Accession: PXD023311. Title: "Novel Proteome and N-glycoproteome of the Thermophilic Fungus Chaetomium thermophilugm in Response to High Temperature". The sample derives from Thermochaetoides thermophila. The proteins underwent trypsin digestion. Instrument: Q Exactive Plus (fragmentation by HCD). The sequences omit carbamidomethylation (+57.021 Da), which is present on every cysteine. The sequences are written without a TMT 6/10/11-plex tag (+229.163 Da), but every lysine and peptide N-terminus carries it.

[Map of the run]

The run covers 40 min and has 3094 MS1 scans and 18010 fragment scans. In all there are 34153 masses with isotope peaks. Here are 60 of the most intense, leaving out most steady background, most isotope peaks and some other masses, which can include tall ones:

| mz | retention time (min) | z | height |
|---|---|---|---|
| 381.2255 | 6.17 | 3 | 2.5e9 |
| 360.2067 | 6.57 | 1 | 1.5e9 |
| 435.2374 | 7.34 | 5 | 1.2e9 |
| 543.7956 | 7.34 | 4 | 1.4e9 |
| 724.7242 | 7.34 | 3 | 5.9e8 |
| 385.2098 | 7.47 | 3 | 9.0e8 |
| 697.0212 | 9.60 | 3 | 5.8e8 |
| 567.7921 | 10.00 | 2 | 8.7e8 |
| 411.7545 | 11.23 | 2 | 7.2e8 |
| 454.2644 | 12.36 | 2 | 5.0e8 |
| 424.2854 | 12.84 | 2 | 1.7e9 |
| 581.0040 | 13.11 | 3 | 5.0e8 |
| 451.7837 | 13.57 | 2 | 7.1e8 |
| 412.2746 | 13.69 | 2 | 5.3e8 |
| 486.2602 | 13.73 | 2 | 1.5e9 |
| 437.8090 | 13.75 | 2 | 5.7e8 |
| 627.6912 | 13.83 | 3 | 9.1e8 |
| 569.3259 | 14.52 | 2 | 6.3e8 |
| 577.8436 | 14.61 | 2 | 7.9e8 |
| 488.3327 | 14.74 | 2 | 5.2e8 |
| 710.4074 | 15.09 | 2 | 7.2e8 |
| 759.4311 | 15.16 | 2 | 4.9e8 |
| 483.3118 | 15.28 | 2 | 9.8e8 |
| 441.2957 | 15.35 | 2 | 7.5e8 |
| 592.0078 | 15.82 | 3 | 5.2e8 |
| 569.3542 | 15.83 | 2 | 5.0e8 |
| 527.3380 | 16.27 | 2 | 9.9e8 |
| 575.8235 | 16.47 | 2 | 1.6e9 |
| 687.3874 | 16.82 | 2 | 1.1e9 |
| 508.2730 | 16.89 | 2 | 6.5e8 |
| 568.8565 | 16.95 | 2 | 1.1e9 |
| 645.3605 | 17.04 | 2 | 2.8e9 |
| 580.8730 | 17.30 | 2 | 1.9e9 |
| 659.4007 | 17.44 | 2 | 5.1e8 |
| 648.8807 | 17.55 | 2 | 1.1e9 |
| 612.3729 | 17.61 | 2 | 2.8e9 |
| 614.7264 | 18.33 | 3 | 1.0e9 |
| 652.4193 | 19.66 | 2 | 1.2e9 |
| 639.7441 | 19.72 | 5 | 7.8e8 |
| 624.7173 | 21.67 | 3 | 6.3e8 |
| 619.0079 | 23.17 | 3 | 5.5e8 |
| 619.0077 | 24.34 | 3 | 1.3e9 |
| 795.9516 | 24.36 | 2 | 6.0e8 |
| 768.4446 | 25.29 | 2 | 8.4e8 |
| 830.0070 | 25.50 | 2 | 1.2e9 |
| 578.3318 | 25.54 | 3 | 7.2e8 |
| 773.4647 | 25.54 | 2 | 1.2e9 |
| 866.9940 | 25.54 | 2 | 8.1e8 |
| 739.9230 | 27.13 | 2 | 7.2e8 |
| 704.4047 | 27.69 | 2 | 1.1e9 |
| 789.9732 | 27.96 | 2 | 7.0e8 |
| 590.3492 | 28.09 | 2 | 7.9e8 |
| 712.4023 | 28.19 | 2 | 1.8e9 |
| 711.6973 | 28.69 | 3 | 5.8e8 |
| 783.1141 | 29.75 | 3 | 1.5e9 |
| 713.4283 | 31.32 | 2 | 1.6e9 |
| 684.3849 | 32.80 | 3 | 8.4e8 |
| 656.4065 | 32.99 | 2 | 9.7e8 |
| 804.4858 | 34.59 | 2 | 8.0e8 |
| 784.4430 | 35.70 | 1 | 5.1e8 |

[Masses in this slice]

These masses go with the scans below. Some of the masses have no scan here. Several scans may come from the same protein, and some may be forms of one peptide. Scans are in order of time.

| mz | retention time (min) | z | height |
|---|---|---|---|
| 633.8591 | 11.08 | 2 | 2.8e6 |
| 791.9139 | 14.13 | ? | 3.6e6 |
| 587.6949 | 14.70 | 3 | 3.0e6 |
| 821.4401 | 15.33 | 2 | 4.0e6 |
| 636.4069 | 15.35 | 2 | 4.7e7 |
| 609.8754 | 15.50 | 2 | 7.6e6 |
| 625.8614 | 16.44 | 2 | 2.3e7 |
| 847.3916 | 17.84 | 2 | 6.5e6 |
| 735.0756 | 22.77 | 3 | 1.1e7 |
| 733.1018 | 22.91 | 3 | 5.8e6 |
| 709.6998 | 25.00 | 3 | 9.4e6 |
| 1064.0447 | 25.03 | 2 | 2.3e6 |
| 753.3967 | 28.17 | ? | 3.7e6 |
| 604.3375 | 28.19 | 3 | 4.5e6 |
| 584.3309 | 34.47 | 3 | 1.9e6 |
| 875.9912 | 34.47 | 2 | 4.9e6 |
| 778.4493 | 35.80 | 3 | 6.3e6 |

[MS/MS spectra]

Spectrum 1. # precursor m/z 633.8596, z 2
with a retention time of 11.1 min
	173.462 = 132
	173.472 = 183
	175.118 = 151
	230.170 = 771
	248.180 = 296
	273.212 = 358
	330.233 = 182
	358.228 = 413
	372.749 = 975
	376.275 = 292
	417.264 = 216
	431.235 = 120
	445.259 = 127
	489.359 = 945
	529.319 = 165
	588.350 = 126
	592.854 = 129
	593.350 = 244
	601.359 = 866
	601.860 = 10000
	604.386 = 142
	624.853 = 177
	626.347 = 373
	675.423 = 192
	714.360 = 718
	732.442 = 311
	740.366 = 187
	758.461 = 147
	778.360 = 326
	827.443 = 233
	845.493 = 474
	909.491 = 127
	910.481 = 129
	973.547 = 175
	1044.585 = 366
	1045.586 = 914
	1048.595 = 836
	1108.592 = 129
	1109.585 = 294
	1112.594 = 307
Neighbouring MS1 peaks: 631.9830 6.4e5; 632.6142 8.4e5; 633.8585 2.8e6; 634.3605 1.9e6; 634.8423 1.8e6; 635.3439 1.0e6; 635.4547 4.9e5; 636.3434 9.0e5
Top hit: QSM[Oxidation]ADLK
Estimated confidence: 90%
Ions assigned:
ion	m/z
y(1)	376.275
y(2)	489.359
y(3)	604.386
y(4)	675.423
y(6)	909.491
b(1)	358.228
b(2)	445.259
b(5)	778.360
y(5)-CH4SO	758.461
y(6)-CH4SO	845.493
b(5)-CH4SO	714.360
b(6)-CH4SO	827.443
a(1)	330.233
a(2)	417.264
parent-CH4SO++	601.860
parent-H2O++	624.853
intact tag	230.170

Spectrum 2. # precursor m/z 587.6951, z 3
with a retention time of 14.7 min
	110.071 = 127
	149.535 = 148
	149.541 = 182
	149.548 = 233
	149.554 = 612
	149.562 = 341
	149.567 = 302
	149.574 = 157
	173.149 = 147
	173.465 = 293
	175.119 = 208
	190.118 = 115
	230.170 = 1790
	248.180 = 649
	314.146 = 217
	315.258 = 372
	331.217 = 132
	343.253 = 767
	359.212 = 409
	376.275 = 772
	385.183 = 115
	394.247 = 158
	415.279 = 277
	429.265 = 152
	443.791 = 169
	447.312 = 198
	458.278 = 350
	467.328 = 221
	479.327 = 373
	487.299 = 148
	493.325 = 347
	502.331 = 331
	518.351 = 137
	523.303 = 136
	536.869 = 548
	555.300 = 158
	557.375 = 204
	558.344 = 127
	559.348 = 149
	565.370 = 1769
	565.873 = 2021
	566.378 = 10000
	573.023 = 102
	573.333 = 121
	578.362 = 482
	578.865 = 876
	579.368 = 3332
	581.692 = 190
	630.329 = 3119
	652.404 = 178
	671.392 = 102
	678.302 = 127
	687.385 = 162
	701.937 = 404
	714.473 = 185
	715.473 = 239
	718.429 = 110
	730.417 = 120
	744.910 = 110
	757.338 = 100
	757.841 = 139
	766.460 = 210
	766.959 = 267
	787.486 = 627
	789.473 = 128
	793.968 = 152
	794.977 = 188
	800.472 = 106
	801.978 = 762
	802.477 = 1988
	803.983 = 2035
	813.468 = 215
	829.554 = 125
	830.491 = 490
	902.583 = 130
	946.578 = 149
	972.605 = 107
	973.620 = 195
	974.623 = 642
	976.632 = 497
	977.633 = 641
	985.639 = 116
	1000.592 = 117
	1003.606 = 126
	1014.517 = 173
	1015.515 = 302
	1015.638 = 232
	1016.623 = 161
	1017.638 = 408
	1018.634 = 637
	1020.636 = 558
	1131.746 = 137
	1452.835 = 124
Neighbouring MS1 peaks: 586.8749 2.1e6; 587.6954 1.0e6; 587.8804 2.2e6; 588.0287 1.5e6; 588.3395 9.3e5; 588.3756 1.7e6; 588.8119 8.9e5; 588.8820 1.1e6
Top hit: EVGDPTSIKK
Estimated confidence: 99%
Ions assigned:
ion	m/z
y(1)	376.275
y(4)++	467.328
y(6)	1131.746
y(6)++	566.378
y(8)++	652.404
y(9)++	701.937
b(1)	359.212
b(2)	458.278
b(4)	630.329
y(6)-H2O++	557.375
a(1)	331.217
parent-H2O+++	581.692
intact tag	230.170

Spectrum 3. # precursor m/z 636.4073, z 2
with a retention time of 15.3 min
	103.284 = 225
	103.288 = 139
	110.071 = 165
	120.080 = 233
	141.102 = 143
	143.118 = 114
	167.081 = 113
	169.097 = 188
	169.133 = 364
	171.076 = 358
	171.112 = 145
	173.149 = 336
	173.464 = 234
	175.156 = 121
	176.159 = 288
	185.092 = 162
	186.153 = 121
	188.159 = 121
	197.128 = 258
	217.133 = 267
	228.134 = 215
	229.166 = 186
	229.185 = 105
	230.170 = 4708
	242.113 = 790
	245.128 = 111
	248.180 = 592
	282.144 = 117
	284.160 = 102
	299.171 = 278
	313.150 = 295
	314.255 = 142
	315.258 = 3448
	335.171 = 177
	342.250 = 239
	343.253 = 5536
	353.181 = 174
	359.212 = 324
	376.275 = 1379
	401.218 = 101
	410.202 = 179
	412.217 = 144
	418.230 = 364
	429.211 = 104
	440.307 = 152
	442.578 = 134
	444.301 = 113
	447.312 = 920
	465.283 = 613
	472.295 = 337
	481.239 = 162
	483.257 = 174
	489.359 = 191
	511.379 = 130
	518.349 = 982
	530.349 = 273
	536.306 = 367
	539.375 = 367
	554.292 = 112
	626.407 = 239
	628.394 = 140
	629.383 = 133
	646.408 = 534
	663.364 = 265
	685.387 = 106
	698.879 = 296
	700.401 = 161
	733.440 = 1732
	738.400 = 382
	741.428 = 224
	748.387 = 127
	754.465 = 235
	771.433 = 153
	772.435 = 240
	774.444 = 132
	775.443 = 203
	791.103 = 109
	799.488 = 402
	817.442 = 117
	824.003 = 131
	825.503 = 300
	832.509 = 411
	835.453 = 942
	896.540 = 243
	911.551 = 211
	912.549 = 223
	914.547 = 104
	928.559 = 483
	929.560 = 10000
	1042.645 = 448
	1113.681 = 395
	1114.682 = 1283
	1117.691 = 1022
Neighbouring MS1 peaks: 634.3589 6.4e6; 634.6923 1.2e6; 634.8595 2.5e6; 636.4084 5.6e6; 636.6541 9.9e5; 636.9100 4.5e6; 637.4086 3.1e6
Top hit: IPVSQAAK
Estimated confidence: 99%
Ions assigned:
ion	m/z
y(1)	376.275
y(2)	447.312
y(3)	518.349
y(4)	646.408
y(5)	733.440
y(6)	832.509
y(7)	929.560
y(7)++	465.283
b(1)	343.253
b(2)	440.307
b(3)	539.375
b(4)	626.407
b(5)	754.465
b(6)	825.503
b(7)	896.540
y(4)-H2O	628.394
y(4)-NH3	629.383
y(7)-H2O	911.551
a(1)	315.258
a(3)	511.379
internal-PV-CO	169.133
internal-PV	197.128
internal-PVS	284.160
internal-PVSQ	412.217
internal-PVSQA	483.257
internal-PVSQAA	554.292
intact tag	230.170
y(7)-H2O isotope	912.549

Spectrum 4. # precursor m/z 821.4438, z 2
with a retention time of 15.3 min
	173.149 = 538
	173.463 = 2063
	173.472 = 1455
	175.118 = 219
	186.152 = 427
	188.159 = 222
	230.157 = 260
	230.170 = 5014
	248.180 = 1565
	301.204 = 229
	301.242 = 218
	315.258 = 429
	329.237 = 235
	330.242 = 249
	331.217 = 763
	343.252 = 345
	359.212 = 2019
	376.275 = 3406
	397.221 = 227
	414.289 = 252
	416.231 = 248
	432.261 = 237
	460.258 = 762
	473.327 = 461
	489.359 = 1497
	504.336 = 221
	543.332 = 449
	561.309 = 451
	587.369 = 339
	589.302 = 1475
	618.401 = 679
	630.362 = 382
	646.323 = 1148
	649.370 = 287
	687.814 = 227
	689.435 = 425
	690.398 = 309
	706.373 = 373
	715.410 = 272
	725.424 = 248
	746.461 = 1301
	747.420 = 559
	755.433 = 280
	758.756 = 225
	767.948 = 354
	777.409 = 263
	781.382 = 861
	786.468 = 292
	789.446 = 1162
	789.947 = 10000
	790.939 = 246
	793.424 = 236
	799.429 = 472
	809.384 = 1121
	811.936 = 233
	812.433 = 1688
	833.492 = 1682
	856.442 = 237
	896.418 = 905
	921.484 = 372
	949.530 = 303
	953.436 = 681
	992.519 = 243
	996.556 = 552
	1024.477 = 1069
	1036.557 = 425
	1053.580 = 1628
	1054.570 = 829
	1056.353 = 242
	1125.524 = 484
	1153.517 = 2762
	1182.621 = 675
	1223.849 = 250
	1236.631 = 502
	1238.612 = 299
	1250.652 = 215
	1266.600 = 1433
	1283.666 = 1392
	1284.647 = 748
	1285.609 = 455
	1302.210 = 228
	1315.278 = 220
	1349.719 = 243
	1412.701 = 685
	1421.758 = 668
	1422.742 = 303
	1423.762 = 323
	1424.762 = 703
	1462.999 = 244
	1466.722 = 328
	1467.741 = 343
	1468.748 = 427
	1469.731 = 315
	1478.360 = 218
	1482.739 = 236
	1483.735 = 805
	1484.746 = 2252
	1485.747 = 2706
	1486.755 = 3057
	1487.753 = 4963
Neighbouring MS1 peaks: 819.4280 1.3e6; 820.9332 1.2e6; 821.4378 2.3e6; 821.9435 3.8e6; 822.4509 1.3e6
Top hit: ETEGYSGAEIK
Estimated confidence: 90%
Ions assigned:
ion	m/z
y(1)	376.275
y(2)	489.359
y(3)	618.401
y(4)	689.435
y(5)	746.461
y(6)	833.492
y(7)	996.556
y(8)	1053.580
y(9)	1182.621
y(10)	1283.666
b(1)	359.212
b(2)	460.258
b(3)	589.302
b(4)	646.323
b(5)	809.384
b(6)	896.418
b(7)	953.436
b(8)	1024.477
b(9)	1153.517
b(10)	1266.600
y(8)-NH3	1036.557
a(1)	331.217
a(2)	432.261
a(3)	561.309
a(9)	1125.524
a(10)	1238.612
parent-H2O++	812.433
intact tag	230.170
Likely co-fragmented peptide: LAESYQAM[Oxidation]QK [z=2] - b(2) 414.289, y(2) 504.336, b(3) 543.332, b(4) 630.362, b(5) 793.424, b(6) 921.484, b(7) 992.519

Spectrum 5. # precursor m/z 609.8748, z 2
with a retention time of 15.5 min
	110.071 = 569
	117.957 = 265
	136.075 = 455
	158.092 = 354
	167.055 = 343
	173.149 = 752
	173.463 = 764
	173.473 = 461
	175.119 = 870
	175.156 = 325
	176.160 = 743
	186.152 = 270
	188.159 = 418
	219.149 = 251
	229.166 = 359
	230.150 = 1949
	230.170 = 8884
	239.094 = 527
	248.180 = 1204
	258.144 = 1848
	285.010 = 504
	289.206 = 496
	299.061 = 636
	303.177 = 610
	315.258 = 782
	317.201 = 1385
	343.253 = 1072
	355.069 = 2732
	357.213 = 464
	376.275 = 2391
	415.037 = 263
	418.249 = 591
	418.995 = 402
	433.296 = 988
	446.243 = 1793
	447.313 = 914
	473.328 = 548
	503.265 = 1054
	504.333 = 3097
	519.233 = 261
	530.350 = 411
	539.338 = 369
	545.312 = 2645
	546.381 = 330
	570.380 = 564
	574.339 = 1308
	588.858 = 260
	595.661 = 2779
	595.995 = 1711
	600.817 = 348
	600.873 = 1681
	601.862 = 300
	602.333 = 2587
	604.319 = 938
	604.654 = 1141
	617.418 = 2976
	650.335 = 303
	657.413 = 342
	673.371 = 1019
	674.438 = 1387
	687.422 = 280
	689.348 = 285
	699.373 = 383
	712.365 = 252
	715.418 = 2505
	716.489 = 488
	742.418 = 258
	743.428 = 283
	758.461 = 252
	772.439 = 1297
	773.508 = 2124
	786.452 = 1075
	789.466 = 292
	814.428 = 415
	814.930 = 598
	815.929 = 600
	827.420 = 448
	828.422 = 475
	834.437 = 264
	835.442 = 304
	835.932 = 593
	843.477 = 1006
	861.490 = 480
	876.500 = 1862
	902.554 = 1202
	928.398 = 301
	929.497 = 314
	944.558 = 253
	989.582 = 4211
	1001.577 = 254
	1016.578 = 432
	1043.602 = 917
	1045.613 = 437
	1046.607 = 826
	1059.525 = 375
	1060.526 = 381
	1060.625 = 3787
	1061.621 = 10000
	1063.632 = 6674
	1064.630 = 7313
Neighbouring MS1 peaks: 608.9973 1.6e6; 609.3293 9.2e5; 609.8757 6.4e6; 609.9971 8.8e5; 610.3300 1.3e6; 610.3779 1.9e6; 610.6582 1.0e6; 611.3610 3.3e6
Top hit: SEGVLGAK
Estimated confidence: 99%
Ions assigned:
ion	m/z
y(1)	376.275
y(2)	447.313
y(3)	504.333
y(4)	617.418
y(5)	716.489
y(6)	773.508
y(7)	902.554
b(1)	317.201
b(2)	446.243
b(3)	503.265
b(4)	602.333
b(5)	715.418
b(6)	772.439
b(7)	843.477
a(1)	289.206
a(2)	418.249
a(4)	574.339
a(5)	687.422
parent-H2O++	600.873
intact tag	230.170

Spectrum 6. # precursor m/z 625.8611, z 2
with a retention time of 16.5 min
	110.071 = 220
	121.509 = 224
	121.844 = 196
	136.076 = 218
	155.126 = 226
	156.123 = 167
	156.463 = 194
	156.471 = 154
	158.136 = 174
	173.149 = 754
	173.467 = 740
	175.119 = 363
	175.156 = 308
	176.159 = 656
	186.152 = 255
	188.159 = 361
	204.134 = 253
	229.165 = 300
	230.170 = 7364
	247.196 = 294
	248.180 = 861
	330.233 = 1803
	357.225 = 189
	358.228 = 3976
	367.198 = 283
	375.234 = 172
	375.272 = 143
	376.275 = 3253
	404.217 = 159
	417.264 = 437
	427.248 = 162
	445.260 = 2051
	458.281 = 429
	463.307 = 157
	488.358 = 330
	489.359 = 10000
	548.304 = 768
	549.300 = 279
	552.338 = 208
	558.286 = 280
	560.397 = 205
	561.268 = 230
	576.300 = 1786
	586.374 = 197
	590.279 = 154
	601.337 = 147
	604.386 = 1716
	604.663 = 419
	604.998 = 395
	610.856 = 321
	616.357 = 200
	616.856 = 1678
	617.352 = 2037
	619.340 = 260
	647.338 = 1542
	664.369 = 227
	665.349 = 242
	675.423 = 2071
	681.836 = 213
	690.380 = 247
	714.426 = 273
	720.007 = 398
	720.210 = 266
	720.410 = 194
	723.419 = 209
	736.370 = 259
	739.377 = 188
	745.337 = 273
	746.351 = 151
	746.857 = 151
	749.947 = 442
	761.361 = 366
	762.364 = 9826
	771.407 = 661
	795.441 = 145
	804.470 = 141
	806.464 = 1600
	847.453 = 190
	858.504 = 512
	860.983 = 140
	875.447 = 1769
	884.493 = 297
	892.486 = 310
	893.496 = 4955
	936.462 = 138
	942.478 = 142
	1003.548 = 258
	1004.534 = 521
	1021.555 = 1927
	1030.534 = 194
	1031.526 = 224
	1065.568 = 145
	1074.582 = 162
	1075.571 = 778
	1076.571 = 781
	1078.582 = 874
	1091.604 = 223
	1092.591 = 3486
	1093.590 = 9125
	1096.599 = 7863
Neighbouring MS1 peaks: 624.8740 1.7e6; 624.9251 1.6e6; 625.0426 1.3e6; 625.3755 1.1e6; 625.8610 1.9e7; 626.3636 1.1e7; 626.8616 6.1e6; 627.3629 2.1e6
Relative to scan 1, the neutral mass is about 16.00 Da lighter. The peaks in common include that scan's b(1), b(2), y(1), y(2), y(3) and y(4). Shifted by that mass: that scan's b(5) to 762.364, y(6) to 893.496.
Top hit: QSMADLK
Estimated confidence: 99%
Ions assigned:
ion	m/z
y(1)	376.275
y(2)	489.359
y(3)	604.386
y(4)	675.423
y(5)	806.464
y(6)	893.496
b(1)	358.228
b(2)	445.260
b(3)	576.300
b(4)	647.338
b(5)	762.364
b(6)	875.447
y(3)-H2O	586.374
b(2)-H2O	427.248
b(3)-H2O	558.286
b(5)-NH3	745.337
a(1)	330.233
a(2)	417.264
a(3)	548.304
a(4)	619.340
a(6)	847.453
parent-H2O++	616.856
parent-NH3++	617.352
intact tag	230.170

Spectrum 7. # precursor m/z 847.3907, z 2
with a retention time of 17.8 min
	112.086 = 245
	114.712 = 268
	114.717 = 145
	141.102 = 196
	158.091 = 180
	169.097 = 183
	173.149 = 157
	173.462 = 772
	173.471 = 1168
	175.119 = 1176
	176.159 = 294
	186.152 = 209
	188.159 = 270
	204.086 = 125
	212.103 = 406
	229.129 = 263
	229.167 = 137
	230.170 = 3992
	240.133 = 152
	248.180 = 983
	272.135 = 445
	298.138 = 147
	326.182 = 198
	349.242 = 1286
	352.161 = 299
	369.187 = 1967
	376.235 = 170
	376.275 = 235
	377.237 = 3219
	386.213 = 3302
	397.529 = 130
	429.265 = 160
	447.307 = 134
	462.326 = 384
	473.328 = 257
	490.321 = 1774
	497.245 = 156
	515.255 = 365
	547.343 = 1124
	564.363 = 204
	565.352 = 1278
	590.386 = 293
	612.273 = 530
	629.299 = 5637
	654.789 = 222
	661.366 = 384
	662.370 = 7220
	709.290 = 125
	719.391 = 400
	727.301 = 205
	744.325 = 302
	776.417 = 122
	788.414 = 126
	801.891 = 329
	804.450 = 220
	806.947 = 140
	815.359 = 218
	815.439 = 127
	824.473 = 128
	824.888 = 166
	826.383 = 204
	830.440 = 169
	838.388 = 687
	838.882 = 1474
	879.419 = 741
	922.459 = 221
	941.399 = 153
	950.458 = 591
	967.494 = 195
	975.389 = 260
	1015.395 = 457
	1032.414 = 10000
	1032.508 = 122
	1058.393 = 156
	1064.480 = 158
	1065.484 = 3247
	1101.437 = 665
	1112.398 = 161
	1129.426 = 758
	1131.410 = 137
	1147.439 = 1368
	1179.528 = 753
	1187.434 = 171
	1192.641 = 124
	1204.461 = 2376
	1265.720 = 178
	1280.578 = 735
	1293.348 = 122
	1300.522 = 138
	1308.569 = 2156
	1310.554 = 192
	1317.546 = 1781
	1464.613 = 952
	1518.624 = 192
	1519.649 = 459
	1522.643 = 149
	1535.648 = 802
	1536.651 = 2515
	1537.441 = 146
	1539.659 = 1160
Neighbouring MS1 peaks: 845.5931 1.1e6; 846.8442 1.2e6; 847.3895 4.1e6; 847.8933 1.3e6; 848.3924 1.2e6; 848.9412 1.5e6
Top hit: FLGN[Deamidated]GCADNEPNR
Estimated confidence: 99%
Ions assigned:
ion	m/z
y(1)	175.119
y(3)	386.213
y(4)	515.255
y(5)	629.299
y(6)	744.325
y(7)	815.359
y(8)	975.389
y(9)	1032.414
y(10)	1147.439
y(11)	1204.461
y(12)	1317.546
b(1)	377.237
b(2)	490.321
b(3)	547.343
b(4)	662.370
b(5)	719.391
b(6)	879.419
b(7)	950.458
b(8)	1065.484
b(9)	1179.528
b(10)	1308.569
y(1)-NH3	158.091
y(2)-NH3	272.135
y(3)-NH3	369.187
y(4)-H2O	497.245
y(5)-NH3	612.273
y(6)-NH3	727.301
y(9)-NH3	1015.395
y(10)-H2O	1129.426
y(11)-NH3	1187.434
y(12)-NH3	1300.522
a(1)	349.242
a(2)	462.326
a(7)	922.459
a(10)	1280.578
parent-H2O++	838.388
parent-NH3++	838.882
internal-PN	212.103
imm. R-NH3	112.086
intact tag	230.170

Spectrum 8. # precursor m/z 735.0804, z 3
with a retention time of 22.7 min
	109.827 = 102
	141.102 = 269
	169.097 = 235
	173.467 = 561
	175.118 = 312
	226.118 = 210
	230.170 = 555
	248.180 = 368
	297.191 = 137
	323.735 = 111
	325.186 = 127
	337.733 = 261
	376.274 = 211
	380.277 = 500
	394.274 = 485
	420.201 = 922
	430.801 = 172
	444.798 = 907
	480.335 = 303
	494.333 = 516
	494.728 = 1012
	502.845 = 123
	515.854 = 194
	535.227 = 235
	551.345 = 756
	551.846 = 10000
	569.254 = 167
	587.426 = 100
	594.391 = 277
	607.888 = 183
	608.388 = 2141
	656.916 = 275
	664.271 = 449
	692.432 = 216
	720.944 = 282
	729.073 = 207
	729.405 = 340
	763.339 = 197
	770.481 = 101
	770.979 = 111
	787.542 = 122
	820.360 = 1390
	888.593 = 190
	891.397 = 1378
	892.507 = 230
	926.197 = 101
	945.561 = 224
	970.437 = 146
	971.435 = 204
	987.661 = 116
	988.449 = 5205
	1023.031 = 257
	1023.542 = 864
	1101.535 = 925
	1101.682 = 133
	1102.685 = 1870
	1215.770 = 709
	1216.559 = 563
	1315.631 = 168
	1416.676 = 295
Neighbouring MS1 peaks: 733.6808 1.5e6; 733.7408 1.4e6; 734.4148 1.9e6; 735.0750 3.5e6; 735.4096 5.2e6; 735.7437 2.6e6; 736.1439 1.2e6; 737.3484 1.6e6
Top hit: KSITVDIPAGVEDNMR
Estimated confidence: 90%
Ions assigned:
ion	m/z
y(1)	175.118
y(3)	420.201
y(4)	535.227
y(5)	664.271
y(6)	763.339
y(7)	820.360
y(8)	891.397
y(9)	988.449
y(9)++	494.728
y(10)	1101.535
y(11)	1216.559
y(12)	1315.631
y(13)	1416.676
b(1)	587.426
b(2)++	337.733
b(3)	787.542
b(3)++	394.274
b(4)	888.593
b(4)++	444.798
b(5)	987.661
b(5)++	494.333
b(6)	1102.685
b(6)++	551.846
b(7)	1215.770
b(7)++	608.388
b(8)++	656.916
b(9)++	692.432
b(10)++	720.944
b(11)++	770.481
b(13)++	892.507
y(9)-H2O	970.437
parent-H2O+++	729.073
parent-NH3+++	729.405
internal-PA-CO	141.102
internal-PA	169.097
internal-PAG	226.118
internal-PAGV	325.186
internal-PAGVED	569.254
intact tag	230.170
b(11)++ isotope	770.979

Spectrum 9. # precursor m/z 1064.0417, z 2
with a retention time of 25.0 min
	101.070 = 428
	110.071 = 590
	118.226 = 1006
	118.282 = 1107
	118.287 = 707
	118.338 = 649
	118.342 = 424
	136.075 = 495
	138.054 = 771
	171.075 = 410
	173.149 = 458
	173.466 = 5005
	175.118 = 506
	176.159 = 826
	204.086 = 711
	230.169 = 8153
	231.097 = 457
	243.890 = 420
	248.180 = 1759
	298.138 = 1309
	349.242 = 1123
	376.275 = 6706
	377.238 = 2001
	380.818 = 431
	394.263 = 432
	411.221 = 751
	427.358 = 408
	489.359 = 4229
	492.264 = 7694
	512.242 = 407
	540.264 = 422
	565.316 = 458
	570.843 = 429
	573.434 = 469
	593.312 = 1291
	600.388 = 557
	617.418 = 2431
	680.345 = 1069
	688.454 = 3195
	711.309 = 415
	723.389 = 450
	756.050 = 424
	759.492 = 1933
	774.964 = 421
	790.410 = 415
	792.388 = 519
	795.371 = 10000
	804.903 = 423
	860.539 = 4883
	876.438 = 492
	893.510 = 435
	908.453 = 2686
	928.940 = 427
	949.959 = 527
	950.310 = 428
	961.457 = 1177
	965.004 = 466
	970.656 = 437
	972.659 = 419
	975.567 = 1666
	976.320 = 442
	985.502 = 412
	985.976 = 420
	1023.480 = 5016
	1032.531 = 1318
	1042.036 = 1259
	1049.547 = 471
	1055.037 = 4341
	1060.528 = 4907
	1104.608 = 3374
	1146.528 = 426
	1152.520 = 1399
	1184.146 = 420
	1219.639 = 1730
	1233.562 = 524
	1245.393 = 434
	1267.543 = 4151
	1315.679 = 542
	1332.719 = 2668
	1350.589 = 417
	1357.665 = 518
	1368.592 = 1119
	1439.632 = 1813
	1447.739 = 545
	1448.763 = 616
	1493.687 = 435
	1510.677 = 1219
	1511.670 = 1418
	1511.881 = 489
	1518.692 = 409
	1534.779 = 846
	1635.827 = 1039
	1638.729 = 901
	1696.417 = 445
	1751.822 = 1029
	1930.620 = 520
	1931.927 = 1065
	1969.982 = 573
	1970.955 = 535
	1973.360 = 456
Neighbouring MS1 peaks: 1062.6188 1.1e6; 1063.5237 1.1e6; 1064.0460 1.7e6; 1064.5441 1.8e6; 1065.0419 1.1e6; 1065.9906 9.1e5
Top hit: FDTSDIDEDTAAQLK
Estimated confidence: 99%
Ions assigned:
ion	m/z
y(1)	376.275
y(2)	489.359
y(3)	617.418
y(4)	688.454
y(5)	759.492
y(6)	860.539
y(7)	975.567
y(8)	1104.608
y(9)	1219.639
y(10)	1332.719
y(11)	1447.739
y(12)	1534.779
y(13)	1635.827
b(1)	377.238
b(2)	492.264
b(3)	593.312
b(4)	680.345
b(5)	795.371
b(6)	908.453
b(7)	1023.480
b(8)	1152.520
b(9)	1267.543
b(10)	1368.592
b(11)	1439.632
b(12)	1510.677
b(13)	1638.729
b(14)	1751.822
y(3)-NH3	600.388
y(10)-NH3	1315.679
b(10)-H2O	1350.589
a(1)	349.242
a(3)	565.316
parent-H2O++	1055.037
imm. Q	101.070
intact tag	230.169
b(12) isotope	1511.670

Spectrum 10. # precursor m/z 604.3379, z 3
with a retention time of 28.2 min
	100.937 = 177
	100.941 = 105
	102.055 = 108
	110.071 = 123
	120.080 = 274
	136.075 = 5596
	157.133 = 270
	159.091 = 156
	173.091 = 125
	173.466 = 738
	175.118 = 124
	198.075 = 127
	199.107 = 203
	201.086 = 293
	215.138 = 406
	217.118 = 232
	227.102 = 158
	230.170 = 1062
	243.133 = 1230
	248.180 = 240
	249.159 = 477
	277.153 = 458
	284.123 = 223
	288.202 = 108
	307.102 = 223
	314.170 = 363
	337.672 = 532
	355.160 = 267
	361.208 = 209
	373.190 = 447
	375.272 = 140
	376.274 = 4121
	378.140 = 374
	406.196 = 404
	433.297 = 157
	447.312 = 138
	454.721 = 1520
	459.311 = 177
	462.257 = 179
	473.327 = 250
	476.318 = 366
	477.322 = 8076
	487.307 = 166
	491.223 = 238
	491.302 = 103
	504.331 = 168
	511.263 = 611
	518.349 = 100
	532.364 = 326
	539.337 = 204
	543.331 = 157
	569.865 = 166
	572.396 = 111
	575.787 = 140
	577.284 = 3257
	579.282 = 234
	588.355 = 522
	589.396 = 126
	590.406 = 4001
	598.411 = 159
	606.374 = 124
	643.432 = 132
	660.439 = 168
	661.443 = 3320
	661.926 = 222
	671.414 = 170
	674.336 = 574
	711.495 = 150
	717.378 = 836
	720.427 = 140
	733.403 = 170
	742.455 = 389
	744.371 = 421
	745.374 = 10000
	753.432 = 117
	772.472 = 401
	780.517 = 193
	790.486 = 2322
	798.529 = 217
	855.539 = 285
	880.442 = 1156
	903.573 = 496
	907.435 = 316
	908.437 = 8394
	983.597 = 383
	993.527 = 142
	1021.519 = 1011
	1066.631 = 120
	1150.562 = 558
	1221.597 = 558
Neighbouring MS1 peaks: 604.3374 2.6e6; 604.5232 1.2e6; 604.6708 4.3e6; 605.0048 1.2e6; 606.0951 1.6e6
Top hit: MTDPAYLEAITK
Estimated confidence: 99%
Ions assigned:
ion	m/z
y(1)	376.274
y(2)	477.322
y(3)	590.406
y(4)	661.443
y(5)	790.486
y(6)	903.573
y(7)	1066.631
b(1)	361.208
b(2)	462.257
b(3)	577.284
b(4)	674.336
b(5)	745.374
b(6)	908.437
b(7)	1021.519
b(8)	1150.562
b(9)	1221.597
y(2)-H2O	459.311
y(3)-H2O	572.396
y(4)-H2O	643.432
y(5)-H2O	772.472
a(5)	717.378
a(6)	880.442
a(7)	993.527
internal-EA-CO	173.091
internal-EA	201.086
internal-IT	215.138
internal-LE	243.133
internal-YL-CO	249.159
internal-YL	277.153
internal-DPA	284.123
internal-LEA	314.170
internal-YLE	406.196
imm. E	102.055
imm. Y	136.075
intact tag	230.170

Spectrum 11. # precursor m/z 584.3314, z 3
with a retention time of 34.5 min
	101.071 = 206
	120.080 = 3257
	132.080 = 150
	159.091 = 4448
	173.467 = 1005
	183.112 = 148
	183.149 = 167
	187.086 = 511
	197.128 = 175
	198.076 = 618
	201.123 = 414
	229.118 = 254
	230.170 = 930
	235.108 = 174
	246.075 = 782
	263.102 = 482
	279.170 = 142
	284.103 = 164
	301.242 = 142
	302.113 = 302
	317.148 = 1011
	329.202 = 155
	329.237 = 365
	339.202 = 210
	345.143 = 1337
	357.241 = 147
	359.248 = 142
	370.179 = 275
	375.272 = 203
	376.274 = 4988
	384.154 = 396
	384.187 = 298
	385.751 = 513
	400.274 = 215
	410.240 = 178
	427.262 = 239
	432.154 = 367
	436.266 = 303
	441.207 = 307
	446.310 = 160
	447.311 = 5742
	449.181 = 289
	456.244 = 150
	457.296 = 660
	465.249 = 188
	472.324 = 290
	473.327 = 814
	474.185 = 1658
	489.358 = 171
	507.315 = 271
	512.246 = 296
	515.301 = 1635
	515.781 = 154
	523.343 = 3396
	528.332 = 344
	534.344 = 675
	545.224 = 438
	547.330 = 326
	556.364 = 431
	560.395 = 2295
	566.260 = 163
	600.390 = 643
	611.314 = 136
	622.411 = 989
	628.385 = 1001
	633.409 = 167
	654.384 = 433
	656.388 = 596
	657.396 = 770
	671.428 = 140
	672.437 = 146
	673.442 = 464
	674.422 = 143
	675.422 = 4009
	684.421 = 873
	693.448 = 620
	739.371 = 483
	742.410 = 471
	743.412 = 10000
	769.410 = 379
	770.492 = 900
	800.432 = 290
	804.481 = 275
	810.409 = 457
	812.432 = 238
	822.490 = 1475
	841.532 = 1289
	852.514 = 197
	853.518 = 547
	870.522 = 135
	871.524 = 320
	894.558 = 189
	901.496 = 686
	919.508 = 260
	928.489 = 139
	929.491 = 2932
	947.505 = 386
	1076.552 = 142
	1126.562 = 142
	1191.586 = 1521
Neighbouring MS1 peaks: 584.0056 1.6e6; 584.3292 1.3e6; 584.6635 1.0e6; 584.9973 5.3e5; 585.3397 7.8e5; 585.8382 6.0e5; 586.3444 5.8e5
Top hit: VADLDWFDLAK
Estimated confidence: 99%
Ions assigned:
ion	m/z
y(1)	376.274
y(2)	447.311
y(3)	560.395
y(4)	675.422
y(5)	822.490
b(1)	329.237
b(2)	400.274
b(3)	515.301
b(4)	628.385
b(5)	743.412
b(6)	929.491
b(7)	1076.552
b(8)	1191.586
y(1)-NH3	359.248
y(5)-H2O	804.481
a(1)	301.242
a(4)	600.390
a(6)	901.496
internal-DL-CO	201.123
internal-DL	229.118
internal-FD-CO	235.108
internal-FD	263.102
internal-DW	302.113
internal-DWF	449.181
imm. F	120.080
imm. W	159.091
intact tag	230.170

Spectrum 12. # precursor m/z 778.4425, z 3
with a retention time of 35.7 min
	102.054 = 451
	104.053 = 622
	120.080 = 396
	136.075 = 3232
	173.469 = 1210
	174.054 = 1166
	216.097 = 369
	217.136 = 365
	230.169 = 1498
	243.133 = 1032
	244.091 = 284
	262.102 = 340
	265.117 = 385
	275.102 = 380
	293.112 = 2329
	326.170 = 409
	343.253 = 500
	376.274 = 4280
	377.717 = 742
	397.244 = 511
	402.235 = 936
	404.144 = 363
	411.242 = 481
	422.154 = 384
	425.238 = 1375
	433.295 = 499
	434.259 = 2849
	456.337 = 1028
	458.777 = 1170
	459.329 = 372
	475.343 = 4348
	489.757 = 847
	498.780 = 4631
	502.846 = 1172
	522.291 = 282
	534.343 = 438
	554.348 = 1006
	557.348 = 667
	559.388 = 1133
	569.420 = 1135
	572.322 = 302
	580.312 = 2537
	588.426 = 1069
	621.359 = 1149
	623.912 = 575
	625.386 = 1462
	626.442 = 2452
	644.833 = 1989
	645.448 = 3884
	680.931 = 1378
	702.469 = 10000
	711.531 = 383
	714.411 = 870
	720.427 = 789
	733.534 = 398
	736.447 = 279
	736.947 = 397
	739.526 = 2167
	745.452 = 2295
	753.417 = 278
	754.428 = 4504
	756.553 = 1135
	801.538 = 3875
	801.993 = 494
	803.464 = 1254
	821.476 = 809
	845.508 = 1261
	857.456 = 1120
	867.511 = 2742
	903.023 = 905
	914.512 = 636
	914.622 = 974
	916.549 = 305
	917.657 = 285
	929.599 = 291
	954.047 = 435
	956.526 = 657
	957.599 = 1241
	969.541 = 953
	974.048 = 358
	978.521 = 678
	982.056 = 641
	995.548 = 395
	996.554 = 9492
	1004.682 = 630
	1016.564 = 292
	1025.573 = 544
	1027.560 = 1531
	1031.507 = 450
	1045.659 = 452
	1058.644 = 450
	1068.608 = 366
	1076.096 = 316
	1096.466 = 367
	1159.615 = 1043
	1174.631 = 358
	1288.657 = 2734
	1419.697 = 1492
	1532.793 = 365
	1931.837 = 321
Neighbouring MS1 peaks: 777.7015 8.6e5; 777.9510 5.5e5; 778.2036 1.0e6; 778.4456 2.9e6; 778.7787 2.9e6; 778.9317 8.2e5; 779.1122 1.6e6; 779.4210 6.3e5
Top hit: AGPVAELEYEMLVGGIVK
Estimated confidence: 99%
Ions assigned:
ion	m/z
y(1)	376.274
y(2)	475.343
y(3)	588.426
y(4)	645.448
y(5)	702.469
y(6)	801.538
y(7)	914.622
y(8)	1045.659
b(4)	554.348
b(5)	625.386
b(6)	754.428
b(7)	867.511
b(8)	996.554
b(9)	1159.615
b(10)	1288.657
b(11)	1419.697
b(12)	1532.793
internal-EL	243.133
internal-EY-CO	265.117
internal-EY-H2O	275.102
internal-EY	293.112
internal-EYE-H2O	404.144
internal-EYE	422.154
imm. E	102.054
imm. M	104.053
imm. Y	136.075
intact tag	230.169

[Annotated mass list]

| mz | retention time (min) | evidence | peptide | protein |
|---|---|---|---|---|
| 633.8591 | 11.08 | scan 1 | QSM[Oxidation]ADLK | Guanine nucleotide-binding protein subunit gamma (G0SHB0) |
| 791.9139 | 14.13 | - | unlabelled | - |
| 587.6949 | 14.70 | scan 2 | EVGDPTSIKK | Guanine nucleotide-binding protein subunit gamma (G0SHB0) |
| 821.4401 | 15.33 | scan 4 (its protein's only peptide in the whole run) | ETEGYSGAEIK | AAA+ ATPase domain-containing protein (G0S595) (rests on one peptide) |
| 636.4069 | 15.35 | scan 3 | IPVSQAAK | Guanine nucleotide-binding protein subunit gamma (G0SHB0) |
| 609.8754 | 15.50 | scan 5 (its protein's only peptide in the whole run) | SEGVLGAK | Endoplasmic reticulum-Golgi intermediate compartment protein (G0SEA1) (rests on one peptide) |
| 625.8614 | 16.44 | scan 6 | QSMADLK | Guanine nucleotide-binding protein subunit gamma (G0SHB0) |
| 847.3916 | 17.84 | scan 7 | FLGN[Deamidated]GCADNEPNR | Large ribosomal subunit protein mL50 (G0S991) |
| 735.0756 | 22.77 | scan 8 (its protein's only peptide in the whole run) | KSITVDIPAGVEDNMR | DnaJ homolog 1, mitochondrial (G0S3Q7) (rests on one peptide) |
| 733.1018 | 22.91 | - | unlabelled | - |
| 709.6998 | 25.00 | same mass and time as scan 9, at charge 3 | FDTSDIDEDTAAQLK | Large ribosomal subunit protein mL50 (G0S991) |
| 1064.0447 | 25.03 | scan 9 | FDTSDIDEDTAAQLK | Large ribosomal subunit protein mL50 (G0S991) |
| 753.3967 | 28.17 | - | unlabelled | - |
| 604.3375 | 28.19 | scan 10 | MTDPAYLEAITK | Large ribosomal subunit protein mL50 (G0S991) |
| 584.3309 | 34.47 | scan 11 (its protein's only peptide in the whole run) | VADLDWFDLAK | ATP-dependent RNA helicase (G0RYG4) (rests on one peptide) |
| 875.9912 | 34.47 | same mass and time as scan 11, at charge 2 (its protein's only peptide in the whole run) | VADLDWFDLAK | ATP-dependent RNA helicase (G0RYG4) (rests on one peptide) |
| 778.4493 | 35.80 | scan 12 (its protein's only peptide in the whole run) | AGPVAELEYEMLVGGIVK | TBP-associated factor 6 (G0S770) (rests on one peptide) |

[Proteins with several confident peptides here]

- Scans 1, 2, 3 and 6: 3 peptides of Guanine nucleotide-binding protein subunit gamma (CTHT_0069370, G0SHB0, Chaetomium thermophilum). These scans cover residues 109-118, 121-127 and 147-154 of its 194 residues.
- Scans 7, 9 and 10: 3 peptides of Large ribosomal subunit protein mL50 (CTHT_0044990, G0S991, Chaetomium thermophilum). These scans cover residues 170-181, 506-518 and 675-689 of its 1139 residues.